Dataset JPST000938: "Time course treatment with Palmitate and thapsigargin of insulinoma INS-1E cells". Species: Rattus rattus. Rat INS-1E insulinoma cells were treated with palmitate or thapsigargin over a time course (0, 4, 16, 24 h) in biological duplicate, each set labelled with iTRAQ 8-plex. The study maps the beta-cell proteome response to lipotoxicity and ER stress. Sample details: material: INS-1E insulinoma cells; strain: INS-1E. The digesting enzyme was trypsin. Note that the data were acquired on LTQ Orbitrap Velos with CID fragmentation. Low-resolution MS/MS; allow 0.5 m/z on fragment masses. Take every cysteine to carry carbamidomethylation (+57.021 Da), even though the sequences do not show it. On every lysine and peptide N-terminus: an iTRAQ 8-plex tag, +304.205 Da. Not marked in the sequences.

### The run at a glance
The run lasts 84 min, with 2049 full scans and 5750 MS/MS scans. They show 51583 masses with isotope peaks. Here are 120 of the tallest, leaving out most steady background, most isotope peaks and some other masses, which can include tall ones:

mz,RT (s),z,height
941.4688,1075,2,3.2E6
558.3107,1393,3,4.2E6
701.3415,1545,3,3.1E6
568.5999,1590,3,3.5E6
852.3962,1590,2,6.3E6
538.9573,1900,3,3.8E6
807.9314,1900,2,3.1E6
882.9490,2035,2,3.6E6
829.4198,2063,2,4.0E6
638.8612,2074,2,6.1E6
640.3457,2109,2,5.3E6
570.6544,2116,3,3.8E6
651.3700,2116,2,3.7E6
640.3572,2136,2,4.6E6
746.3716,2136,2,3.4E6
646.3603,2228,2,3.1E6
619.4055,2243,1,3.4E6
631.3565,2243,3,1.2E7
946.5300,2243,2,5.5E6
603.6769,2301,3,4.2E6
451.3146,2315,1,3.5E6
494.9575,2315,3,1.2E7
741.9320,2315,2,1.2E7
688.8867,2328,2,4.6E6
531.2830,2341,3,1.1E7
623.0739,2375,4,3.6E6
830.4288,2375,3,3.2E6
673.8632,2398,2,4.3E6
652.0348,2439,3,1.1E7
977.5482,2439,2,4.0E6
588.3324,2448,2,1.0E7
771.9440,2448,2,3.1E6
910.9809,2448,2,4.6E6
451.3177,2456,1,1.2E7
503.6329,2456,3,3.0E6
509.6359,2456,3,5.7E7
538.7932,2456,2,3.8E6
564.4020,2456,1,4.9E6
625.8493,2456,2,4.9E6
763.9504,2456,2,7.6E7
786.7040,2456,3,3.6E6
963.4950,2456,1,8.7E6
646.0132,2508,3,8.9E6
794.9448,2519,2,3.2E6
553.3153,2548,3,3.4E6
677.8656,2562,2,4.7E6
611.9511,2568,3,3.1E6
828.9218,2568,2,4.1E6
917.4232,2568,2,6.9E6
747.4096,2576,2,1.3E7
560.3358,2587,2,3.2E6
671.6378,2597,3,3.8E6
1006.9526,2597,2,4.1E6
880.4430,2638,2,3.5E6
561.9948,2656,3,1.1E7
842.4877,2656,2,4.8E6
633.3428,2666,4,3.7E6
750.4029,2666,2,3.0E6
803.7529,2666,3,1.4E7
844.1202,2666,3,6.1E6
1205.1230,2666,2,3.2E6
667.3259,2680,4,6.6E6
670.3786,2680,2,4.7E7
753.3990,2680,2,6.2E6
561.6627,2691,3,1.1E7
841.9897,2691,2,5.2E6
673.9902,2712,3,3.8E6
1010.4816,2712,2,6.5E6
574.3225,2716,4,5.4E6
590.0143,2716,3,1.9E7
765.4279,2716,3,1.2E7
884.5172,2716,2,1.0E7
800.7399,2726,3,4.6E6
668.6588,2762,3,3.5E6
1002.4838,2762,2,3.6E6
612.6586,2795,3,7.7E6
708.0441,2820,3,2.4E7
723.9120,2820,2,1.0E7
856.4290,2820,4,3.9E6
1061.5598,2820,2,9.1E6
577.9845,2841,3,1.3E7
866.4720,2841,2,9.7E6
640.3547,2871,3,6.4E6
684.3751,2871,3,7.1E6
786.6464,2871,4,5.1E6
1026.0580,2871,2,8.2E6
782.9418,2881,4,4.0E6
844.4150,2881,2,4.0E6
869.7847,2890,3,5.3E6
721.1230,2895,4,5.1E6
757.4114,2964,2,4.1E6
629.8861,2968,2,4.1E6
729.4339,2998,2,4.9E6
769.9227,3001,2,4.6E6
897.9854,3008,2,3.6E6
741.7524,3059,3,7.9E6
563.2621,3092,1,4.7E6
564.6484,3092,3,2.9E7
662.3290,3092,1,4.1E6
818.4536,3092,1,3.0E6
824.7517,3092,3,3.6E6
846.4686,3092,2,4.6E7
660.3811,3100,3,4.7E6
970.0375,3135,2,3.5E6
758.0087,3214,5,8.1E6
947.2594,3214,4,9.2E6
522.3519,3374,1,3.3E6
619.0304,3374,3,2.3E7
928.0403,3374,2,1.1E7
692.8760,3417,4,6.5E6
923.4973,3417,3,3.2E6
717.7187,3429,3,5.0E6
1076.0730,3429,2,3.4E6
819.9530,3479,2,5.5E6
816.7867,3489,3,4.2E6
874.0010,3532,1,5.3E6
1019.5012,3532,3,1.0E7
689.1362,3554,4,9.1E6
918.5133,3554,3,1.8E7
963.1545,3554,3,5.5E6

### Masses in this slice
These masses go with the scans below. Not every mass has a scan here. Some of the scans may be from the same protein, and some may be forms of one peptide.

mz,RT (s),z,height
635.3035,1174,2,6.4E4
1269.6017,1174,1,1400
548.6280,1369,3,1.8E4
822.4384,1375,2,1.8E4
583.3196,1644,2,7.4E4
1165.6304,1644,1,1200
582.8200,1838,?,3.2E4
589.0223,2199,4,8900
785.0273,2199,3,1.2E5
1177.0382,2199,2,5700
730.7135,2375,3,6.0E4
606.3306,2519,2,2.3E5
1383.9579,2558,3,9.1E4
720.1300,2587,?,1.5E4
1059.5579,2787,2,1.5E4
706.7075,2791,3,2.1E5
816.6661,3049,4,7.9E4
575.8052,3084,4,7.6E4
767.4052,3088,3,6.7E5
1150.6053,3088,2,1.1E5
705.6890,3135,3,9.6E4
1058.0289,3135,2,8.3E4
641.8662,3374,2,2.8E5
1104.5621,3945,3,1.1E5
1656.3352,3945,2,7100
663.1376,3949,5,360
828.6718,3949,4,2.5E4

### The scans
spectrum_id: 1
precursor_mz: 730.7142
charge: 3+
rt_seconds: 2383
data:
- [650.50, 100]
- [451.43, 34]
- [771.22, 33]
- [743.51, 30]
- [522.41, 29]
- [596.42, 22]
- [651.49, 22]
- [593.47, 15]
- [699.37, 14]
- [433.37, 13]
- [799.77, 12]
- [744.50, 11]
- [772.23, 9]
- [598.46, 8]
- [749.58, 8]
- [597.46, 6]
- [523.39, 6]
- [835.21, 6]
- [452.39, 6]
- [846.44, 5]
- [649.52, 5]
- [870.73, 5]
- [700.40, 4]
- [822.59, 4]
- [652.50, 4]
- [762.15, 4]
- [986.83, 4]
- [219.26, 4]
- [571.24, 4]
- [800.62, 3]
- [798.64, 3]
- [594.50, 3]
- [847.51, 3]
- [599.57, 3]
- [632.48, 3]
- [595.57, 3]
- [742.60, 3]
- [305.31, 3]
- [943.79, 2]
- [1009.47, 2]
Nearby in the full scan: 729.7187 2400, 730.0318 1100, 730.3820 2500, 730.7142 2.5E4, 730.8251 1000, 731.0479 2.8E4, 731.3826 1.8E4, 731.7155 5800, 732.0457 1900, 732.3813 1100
Top candidate: QYFPNDEDQVGAAK
Certainty: 99%
From: Prolyl 4-hydroxylase subunit alpha-1 (P4ha1, P54001, Rattus norvegicus)
Explained peaks:
y1+	451.43
y2+	522.41
y3+	593.47
y4+	650.50
y5+	749.58
b1+	433.37
b2+	596.42
b3+	743.51
b10++	771.22
b11++	799.77
b12++	835.21
y4-H2O+	632.48
b4-H2O+	822.59
y1+ isotope	452.39
y2+ isotope	523.39
y3+ isotope	594.50
b2+ isotope	597.46
y4+ isotope	651.49
b3+ isotope	744.50

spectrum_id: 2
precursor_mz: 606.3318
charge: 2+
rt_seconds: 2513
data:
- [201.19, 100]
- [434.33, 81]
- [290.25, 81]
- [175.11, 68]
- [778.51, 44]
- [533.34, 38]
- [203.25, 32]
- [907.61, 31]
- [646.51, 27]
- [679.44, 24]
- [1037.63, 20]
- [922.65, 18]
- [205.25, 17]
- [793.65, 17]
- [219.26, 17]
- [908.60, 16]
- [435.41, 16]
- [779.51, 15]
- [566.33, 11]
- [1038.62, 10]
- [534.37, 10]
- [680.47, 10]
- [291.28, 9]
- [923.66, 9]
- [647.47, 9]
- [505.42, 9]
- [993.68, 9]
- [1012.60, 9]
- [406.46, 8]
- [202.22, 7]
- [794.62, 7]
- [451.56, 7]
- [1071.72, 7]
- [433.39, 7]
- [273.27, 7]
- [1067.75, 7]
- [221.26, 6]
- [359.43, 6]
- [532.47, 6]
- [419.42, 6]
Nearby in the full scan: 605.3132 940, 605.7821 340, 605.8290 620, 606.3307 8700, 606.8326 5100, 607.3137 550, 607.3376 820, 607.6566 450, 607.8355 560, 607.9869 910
Top candidate: EVLFEDR
Certainty: 99%
From: Round spermatid basic protein 1 (Rsbn1, D4A1U7, Rattus norvegicus)
Explained peaks:
y1+	175.11
y2+	290.25
y3+	419.42
y4+	566.33
y5+	679.44
y6+	778.51
b1+	434.33
b2+	533.34
b3+	646.51
b4+	793.65
b5+	922.65
b6+	1037.63
y2-NH3+	273.27
a1+	406.46
a2+	505.42
b1+ isotope	435.41
b2+ isotope	534.37
b3+ isotope	647.47
y5+ isotope	680.47
y6+ isotope	779.51
b4+ isotope	794.62
b5+ isotope	923.66
b6+ isotope	1038.62

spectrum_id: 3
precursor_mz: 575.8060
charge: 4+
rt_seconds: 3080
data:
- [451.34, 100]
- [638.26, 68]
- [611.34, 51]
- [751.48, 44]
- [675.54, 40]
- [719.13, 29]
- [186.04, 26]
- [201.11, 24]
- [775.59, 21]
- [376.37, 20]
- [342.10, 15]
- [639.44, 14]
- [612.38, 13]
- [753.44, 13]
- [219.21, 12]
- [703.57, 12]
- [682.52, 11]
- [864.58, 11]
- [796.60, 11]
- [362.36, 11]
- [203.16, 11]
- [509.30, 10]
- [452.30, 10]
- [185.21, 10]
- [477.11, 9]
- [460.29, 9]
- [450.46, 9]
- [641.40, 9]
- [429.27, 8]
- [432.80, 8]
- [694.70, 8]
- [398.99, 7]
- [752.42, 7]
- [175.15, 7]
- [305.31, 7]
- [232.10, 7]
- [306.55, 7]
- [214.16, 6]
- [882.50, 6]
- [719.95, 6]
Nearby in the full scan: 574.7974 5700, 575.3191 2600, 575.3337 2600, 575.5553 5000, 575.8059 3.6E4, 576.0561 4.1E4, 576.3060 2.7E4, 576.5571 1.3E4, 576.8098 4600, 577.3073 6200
Top candidate: GM[Oxidation]ELLSPEDLVNACK
Certainty: 99%
From: Vacuolar protein-sorting-associated protein 36 (Vps36, P0C0A2, Rattus norvegicus)
Explained peaks:
y1+	451.34
y2+	611.34
y3+	682.52
y3++	342.10
y4+	796.60
y4++	398.99
y9++	675.54
y10++	719.13
y11++	775.59
b1+	362.36
b2+	509.30
b3+	638.26
b4+	751.48
b5+	864.58
b10++	703.57
b10-H2O++	694.70
y1+ isotope	452.30
y2+ isotope	612.38
b3+ isotope	639.44
b4+ isotope	752.42

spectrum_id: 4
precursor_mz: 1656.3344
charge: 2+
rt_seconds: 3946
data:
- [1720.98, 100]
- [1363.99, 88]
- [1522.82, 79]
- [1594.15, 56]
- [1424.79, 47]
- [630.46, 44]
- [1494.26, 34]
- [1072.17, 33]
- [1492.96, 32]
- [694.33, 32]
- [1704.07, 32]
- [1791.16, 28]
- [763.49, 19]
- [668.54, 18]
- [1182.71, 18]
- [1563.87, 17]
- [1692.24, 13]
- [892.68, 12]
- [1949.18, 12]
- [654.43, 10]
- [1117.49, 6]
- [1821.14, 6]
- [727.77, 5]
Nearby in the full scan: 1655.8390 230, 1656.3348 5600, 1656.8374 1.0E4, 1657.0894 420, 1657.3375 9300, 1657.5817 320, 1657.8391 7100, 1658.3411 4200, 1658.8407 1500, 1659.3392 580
Top candidate: LM[Oxidation]EPYYFVEVQAPADCVSAVYTVLAR
Certainty: 90%
From: 116 kDa U5 small nuclear ribonucleoprotein component (Eftud2, F1LM66, Rattus norvegicus)
Explained peaks:
y8+	892.68
y13+	1424.79
y16+	1720.98
y18+	1949.18
b3+	694.33
b6+	1117.49
b8+	1363.99
b9+	1492.96
b12+	1791.16
a4+	763.49
a10+	1563.87
a11+	1692.24

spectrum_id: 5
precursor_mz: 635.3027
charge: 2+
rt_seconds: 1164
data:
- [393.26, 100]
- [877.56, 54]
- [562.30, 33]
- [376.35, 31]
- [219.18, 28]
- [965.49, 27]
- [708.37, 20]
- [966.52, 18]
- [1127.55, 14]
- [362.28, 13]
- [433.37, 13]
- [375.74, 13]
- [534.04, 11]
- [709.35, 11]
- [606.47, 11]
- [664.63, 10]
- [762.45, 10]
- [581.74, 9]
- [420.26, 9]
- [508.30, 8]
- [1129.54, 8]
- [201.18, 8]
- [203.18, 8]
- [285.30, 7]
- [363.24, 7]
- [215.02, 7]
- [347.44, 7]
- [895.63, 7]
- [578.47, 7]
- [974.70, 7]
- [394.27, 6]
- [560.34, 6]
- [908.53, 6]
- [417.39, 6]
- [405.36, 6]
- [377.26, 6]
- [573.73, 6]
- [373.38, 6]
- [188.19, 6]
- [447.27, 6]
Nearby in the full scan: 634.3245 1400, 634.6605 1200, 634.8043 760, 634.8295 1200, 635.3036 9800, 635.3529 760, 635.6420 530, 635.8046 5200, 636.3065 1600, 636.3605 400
Top candidate: GAEAEDW[Dioxidation]R
Certainty: 90%
From: E3 ubiquitin-protein ligase UHRF1 (Uhrf1, Q7TPK1, Rattus norvegicus)
Explained peaks:
y2+	393.26
y3+	508.30
y5+	708.37
y7+	908.53
b1+	362.28
b2+	433.37
b3+	562.30
b5+	762.45
b6+	877.56
a2+	405.36
y2+ isotope	394.27
y5+ isotope	709.35

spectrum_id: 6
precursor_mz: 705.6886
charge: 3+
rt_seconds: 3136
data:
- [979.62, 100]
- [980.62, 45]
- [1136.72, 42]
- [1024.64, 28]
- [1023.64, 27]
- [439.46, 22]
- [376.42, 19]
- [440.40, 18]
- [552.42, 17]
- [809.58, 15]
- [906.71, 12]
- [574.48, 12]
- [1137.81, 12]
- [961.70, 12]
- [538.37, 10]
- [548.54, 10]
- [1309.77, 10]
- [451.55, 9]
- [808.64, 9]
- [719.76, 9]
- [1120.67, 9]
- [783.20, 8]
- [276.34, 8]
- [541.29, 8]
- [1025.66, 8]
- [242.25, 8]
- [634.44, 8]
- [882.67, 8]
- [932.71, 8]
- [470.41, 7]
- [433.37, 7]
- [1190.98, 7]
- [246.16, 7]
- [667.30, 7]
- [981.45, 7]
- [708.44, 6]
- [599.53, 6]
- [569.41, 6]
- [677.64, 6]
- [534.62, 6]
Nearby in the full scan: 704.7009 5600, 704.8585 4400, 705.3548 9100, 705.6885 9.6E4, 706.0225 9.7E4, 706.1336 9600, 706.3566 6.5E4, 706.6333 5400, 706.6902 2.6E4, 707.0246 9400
Top candidate: AGDCTVDIPGCLLYTR
Certainty: 99%
From: Queuine tRNA-ribosyltransferase accessory subunit 2 (Qtrt2, A0A1W2Q6P4, Rattus norvegicus)
Explained peaks:
y2+	276.34
y3+	439.46
y4+	552.42
y7+	882.67
y8+	979.62
b1+	376.42
b2+	433.37
b3+	548.54
b4+	708.44
b5+	809.58
b7+	1023.64
b8+	1136.72
y6-NH3+	808.64
y8+ isotope	980.62
b8+ isotope	1137.81

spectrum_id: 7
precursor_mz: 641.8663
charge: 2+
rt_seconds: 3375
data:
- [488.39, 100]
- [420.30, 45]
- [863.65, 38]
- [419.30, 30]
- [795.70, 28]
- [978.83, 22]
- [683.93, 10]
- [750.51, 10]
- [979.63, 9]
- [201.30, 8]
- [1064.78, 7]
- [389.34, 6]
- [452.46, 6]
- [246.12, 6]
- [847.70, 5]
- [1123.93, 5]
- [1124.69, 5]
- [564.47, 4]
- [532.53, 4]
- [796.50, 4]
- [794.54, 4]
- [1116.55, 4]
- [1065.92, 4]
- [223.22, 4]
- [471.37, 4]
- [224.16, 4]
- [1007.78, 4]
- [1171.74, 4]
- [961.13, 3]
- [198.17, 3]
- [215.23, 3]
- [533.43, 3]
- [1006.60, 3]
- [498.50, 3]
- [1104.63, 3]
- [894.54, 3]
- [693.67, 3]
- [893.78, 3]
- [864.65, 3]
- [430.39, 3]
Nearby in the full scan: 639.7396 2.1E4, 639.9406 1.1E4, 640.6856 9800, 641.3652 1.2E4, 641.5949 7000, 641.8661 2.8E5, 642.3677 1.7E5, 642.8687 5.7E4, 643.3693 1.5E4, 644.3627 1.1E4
Top candidate: DIFDVLTR
Certainty: 98%
From: Myotubularin (Mtm1, Q6AXQ4, Rattus norvegicus)
Explained peaks:
y3+	389.34
y4+	488.39
y6+	750.51
y7+	863.65
b1+	420.30
b2+	533.43
b5+	894.54
b6+	1007.78
y4-NH3+	471.37
y7+ isotope	864.65

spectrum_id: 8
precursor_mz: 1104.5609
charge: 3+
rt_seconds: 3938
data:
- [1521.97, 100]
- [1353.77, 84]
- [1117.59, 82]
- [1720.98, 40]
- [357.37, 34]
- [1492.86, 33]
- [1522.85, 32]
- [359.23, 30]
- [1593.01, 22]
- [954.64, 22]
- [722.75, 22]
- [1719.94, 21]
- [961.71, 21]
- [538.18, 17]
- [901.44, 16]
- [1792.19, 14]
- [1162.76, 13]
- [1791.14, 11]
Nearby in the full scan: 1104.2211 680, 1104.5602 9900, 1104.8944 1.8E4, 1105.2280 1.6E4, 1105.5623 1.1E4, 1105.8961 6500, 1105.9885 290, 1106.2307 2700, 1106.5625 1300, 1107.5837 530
Same neutral mass as scan 4, at another charge and at about the same time. The peaks in common include scan 4's b9+, b12+ and y16+.
Top candidate: LM[Oxidation]EPYYFVEVQAPADCVSAVYTVLAR
Certainty: 90%
From: 116 kDa U5 small nuclear ribonucleoprotein component (Eftud2, F1LM66, Rattus norvegicus)
Explained peaks:
y3+	359.23
y6+	722.75
y12+	1353.77
y14+	1521.97
y15+	1593.01
y16+	1720.98
b5+	954.64
b9+	1492.86
b11+	1719.94
b12+	1791.14
y9-H2O+	961.71
y17-H2O++	901.44
b6+ or b16++	1117.59
y14+ isotope	1522.85
b12+ isotope	1792.19

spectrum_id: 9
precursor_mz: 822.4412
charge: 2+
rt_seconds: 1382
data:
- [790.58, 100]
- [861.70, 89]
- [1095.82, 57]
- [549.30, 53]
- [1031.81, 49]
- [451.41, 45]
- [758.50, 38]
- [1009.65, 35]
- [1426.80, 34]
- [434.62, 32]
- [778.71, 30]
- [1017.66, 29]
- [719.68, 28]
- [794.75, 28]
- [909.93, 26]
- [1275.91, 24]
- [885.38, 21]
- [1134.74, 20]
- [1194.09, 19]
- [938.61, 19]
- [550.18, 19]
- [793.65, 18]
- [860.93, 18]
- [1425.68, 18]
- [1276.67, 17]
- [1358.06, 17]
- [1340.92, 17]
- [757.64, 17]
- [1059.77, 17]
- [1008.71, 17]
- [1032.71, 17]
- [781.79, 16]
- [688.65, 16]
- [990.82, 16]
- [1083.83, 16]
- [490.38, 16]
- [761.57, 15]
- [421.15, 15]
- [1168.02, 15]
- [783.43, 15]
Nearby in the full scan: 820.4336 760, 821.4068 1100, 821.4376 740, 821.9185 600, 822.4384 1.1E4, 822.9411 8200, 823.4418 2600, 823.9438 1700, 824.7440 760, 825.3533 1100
Top candidate: EDSM[Oxidation]PEALK
Certainty: 98%
From: FERM, ARHGEF and pleckstrin domain-containing protein 1 (Farp1, F1LYQ8, Rattus norvegicus)
Explained peaks:
y1+	451.41
y5+	861.70
y6+	1008.71
y7+	1095.82
b1+	434.62
b2+	549.30
b4+	783.43
b6+	1009.65
y6-H2O+	990.82
b2+ isotope	550.18

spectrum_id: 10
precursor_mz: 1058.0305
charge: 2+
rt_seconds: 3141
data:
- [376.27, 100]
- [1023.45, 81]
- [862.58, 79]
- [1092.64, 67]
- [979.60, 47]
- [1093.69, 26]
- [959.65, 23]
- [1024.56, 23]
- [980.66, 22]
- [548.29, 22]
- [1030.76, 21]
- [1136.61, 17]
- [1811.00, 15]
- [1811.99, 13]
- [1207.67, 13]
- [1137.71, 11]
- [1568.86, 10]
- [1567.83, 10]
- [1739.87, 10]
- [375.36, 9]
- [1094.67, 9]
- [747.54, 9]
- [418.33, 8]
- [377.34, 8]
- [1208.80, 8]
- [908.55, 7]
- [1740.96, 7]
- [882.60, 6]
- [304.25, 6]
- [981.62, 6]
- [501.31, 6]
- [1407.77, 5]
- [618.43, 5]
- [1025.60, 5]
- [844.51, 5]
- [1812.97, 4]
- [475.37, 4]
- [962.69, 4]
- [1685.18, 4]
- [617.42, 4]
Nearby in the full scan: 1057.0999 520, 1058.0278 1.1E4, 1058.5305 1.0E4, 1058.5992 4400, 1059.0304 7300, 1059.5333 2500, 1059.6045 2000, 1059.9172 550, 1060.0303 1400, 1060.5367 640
Same neutral mass as scan 6, at another charge and at about the same time. Recurring here: that scan's b1+, b3+, b7+, b8+, y7+ and y8+.
Top candidate: AGDCTVDIPGCLLYTR
Certainty: 90%
From: Queuine tRNA-ribosyltransferase accessory subunit 2 (Qtrt2, A0A1W2Q6P4, Rattus norvegicus)
Explained peaks:
y7+	882.60
y8+	979.60
y9+	1092.64
y10+	1207.67
y12+	1407.77
y13+	1567.83
y15+	1739.87
b1+	376.27
b3+	548.29
b6+	908.55
b7+	1023.45
b8+	1136.61
b1+ isotope	377.34
y8+ isotope	980.66
b7+ isotope	1024.56
y9+ isotope	1093.69
b8+ isotope	1137.71
y10+ isotope	1208.80
y13+ isotope	1568.86
y15+ isotope	1740.96

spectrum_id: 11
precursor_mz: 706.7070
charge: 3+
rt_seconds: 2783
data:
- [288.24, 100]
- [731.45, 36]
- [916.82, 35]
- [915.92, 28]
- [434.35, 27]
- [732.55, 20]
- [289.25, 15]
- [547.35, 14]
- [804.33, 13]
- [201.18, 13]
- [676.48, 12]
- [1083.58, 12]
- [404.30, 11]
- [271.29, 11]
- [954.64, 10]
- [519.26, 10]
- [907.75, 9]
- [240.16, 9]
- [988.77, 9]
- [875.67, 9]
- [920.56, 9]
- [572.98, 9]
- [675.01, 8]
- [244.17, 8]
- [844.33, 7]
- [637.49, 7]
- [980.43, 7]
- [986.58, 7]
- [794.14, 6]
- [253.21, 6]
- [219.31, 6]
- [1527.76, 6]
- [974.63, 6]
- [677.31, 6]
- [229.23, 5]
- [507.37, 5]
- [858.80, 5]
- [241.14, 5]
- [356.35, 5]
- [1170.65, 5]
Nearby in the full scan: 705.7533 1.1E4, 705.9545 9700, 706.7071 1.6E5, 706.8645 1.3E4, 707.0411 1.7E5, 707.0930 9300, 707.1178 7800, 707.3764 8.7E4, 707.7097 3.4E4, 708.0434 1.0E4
Top candidate: ELEQAIRGADAQEDLR
Certainty: 99%
From: Protein kinase C and casein kinase substrate in neurons protein 1 (Pacsin1, Q9Z0W5, Rattus norvegicus)
Explained peaks:
y2+	288.24
y6+	731.45
y9+	974.63
b1+	434.35
b2+	547.35
b3+	676.48
b4+	804.33
b5+	875.67
b6+	988.77
b7++	572.98
b12++	794.14
b13++	858.80
b14++	915.92
y2-NH3+	271.29
b3+ isotope	677.31
y6+ isotope	732.55

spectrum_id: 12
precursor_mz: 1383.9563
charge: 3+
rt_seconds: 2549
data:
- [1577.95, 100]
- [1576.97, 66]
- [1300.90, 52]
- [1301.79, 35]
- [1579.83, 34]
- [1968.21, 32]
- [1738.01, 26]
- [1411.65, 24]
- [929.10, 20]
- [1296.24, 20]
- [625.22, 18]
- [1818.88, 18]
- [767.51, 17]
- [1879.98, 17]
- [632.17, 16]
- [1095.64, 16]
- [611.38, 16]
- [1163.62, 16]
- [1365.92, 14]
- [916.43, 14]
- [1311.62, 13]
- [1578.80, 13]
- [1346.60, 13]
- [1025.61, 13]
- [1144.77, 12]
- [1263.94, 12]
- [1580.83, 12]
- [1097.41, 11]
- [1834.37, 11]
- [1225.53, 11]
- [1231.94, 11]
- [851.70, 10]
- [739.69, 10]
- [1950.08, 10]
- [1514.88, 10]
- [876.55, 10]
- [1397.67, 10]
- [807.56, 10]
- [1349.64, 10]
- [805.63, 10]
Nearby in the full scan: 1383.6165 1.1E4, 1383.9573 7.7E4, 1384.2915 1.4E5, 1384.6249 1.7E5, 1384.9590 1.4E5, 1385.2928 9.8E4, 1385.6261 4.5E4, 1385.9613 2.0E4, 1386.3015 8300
Top candidate: IEHTYTGGVDSDLGEAM[Oxidation]SDCDPDGPLM[Oxidation]CHTTK
Certainty: 60%
From: 116 kDa U5 small nuclear ribonucleoprotein component (Eftud2, F1LM66, Rattus norvegicus), if the peptide is right
Explained peaks:
y6+	1097.41
y11+	1576.97
b8+	1163.62
b9++	632.17
b12+	1579.83
b16+	1950.08
y9-H2O+	1346.60
b4-H2O+	767.51
b12+ isotope	1580.83

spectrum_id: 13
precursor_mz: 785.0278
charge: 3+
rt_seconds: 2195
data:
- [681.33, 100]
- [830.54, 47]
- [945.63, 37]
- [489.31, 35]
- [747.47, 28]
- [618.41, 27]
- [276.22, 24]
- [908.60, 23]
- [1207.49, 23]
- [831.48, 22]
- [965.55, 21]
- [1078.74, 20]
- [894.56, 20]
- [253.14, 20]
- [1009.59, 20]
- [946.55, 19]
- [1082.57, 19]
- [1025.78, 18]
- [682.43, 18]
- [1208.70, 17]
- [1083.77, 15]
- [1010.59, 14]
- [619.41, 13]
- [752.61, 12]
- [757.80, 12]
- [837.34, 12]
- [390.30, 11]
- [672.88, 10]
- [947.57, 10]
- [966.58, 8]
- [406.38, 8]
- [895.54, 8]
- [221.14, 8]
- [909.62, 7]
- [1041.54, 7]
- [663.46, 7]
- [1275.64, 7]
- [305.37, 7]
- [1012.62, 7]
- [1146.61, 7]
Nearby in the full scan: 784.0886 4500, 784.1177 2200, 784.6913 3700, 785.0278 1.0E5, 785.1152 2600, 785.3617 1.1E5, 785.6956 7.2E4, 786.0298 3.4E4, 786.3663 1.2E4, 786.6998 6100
Top candidate: TCDVQGLEHDM[Oxidation]EEVNTR
Certainty: 99%
From: Microtubule-actin cross-linking factor 1 (Macf1, D3ZHV2, Rattus norvegicus)
Explained peaks:
y2+	276.22
y3+	390.30
y4+	489.31
y5+	618.41
y6+	747.47
y8+	1009.59
y9+	1146.61
y10+	1275.64
y14++	837.34
b1+	406.38
b3+	681.33
b5+	908.60
b6+	965.55
b7+	1078.74
b8+	1207.49
b9++	672.88
b3-H2O+	663.46
y7+ or y15++	894.56
y5+ isotope	619.41
b3+ isotope	682.43
b5+ isotope	909.62
b6+ isotope	966.58
y8+ isotope	1010.59

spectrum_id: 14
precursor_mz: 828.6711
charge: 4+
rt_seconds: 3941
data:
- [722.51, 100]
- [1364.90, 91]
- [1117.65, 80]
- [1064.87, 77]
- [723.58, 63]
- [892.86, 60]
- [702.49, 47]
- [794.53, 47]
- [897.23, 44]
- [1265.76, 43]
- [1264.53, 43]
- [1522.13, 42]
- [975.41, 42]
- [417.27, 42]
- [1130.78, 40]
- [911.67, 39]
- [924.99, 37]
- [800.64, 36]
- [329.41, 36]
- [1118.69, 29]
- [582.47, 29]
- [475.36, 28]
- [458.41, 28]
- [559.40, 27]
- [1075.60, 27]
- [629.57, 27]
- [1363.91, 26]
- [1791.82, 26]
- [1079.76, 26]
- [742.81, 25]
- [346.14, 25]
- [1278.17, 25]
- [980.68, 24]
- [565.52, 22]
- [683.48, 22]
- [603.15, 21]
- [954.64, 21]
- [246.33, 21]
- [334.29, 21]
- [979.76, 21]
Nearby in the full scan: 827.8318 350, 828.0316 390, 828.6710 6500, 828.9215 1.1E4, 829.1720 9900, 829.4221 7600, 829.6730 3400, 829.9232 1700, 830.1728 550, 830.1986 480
Top candidate: LM[Oxidation]EPYYFVEVQAPADCVSAVYTVLAR
Certainty: 90%
From: 116 kDa U5 small nuclear ribonucleoprotein component (Eftud2, F1LM66, Rattus norvegicus)
Explained peaks:
y2+	246.33
y4+	458.41
y5+	559.40
y6+	722.51
y9+	979.76
y18++	975.41
b2+	565.52
b5+	954.64
b8+	1363.91
b6+ or b16++	1117.65

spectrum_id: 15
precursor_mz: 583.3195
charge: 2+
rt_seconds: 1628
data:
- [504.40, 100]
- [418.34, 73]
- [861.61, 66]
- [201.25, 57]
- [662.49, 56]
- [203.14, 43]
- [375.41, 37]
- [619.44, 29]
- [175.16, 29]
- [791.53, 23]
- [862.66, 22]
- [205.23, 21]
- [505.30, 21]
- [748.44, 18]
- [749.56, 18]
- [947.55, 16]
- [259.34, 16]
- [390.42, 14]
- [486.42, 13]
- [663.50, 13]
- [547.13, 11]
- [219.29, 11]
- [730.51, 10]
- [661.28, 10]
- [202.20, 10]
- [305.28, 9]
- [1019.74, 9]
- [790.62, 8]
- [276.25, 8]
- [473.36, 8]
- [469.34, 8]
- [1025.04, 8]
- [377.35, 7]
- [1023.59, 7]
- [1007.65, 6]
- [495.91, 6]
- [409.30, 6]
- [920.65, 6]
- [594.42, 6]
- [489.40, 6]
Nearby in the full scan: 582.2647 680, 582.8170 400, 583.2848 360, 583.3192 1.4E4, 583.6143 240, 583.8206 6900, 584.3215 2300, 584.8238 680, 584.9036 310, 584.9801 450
Top candidate: IEDEVTR
Certainty: 95%
From: Microtubule-actin cross-linking factor 1 (Macf1, D3ZHV2, Rattus norvegicus)
Explained peaks:
y1+	175.16
y2+	276.25
y3+	375.41
y4+	504.40
y5+	619.44
y6+	748.44
b1+	418.34
b3+	662.49
b4+	791.53
y2-NH3+	259.34
y4-H2O+	486.42
y6-H2O+	730.51
a1+	390.42
y4+ isotope	505.30
b3+ isotope	663.50

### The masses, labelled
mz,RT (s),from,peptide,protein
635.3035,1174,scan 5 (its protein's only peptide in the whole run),GAEAEDW[Dioxidation]R,Uhrf1 (rests on one peptide)
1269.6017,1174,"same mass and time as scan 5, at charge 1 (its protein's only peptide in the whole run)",GAEAEDW[Dioxidation]R,Uhrf1 (rests on one peptide)
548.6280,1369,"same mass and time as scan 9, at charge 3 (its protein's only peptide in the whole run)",EDSM[Oxidation]PEALK,Farp1 (rests on one peptide)
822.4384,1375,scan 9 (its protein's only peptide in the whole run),EDSM[Oxidation]PEALK,Farp1 (rests on one peptide)
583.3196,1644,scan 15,IEDEVTR,Macf1
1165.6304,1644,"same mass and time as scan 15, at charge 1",IEDEVTR,Macf1
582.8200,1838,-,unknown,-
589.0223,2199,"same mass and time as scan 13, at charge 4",TCDVQGLEHDM[Oxidation]EEVNTR,Macf1
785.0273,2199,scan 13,TCDVQGLEHDM[Oxidation]EEVNTR,Macf1
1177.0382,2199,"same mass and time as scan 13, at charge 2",TCDVQGLEHDM[Oxidation]EEVNTR,Macf1
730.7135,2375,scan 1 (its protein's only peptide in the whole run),QYFPNDEDQVGAAK,P4ha1 (rests on one peptide)
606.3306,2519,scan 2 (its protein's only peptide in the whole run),EVLFEDR,Rsbn1 (rests on one peptide)
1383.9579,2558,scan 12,IEHTYTGGVDSDLGEAM[Oxidation]SDCDPDGPLM[Oxidation]CHTTK (uncertain),"Eftud2, if the peptide is right"
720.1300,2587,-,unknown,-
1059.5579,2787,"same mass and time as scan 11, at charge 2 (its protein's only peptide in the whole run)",ELEQAIRGADAQEDLR,Pacsin1 (rests on one peptide)
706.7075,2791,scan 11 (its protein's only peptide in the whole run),ELEQAIRGADAQEDLR,Pacsin1 (rests on one peptide)
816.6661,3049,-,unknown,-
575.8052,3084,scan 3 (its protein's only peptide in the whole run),GM[Oxidation]ELLSPEDLVNACK,Vps36 (rests on one peptide)
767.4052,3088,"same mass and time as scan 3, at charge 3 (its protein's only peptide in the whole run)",GM[Oxidation]ELLSPEDLVNACK,Vps36 (rests on one peptide)
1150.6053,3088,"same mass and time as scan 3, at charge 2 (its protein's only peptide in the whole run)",GM[Oxidation]ELLSPEDLVNACK,Vps36 (rests on one peptide)
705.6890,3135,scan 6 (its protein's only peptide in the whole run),AGDCTVDIPGCLLYTR,Qtrt2 (rests on one peptide)
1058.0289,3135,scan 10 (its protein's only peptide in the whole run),AGDCTVDIPGCLLYTR,Qtrt2 (rests on one peptide)
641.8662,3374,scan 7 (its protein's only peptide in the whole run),DIFDVLTR,Mtm1 (rests on one peptide)
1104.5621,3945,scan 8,LM[Oxidation]EPYYFVEVQAPADCVSAVYTVLAR,Eftud2
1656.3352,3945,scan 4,LM[Oxidation]EPYYFVEVQAPADCVSAVYTVLAR,Eftud2
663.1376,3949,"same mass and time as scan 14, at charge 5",LM[Oxidation]EPYYFVEVQAPADCVSAVYTVLAR,Eftud2
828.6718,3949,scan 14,LM[Oxidation]EPYYFVEVQAPADCVSAVYTVLAR,Eftud2

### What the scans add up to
- Scans 13 and 15: 2 peptides of Microtubule-actin cross-linking factor 1 (Macf1, D3ZHV2, Rattus norvegicus). These scans cover residues 3241-3257 and 5164-5170 of its 5430 residues.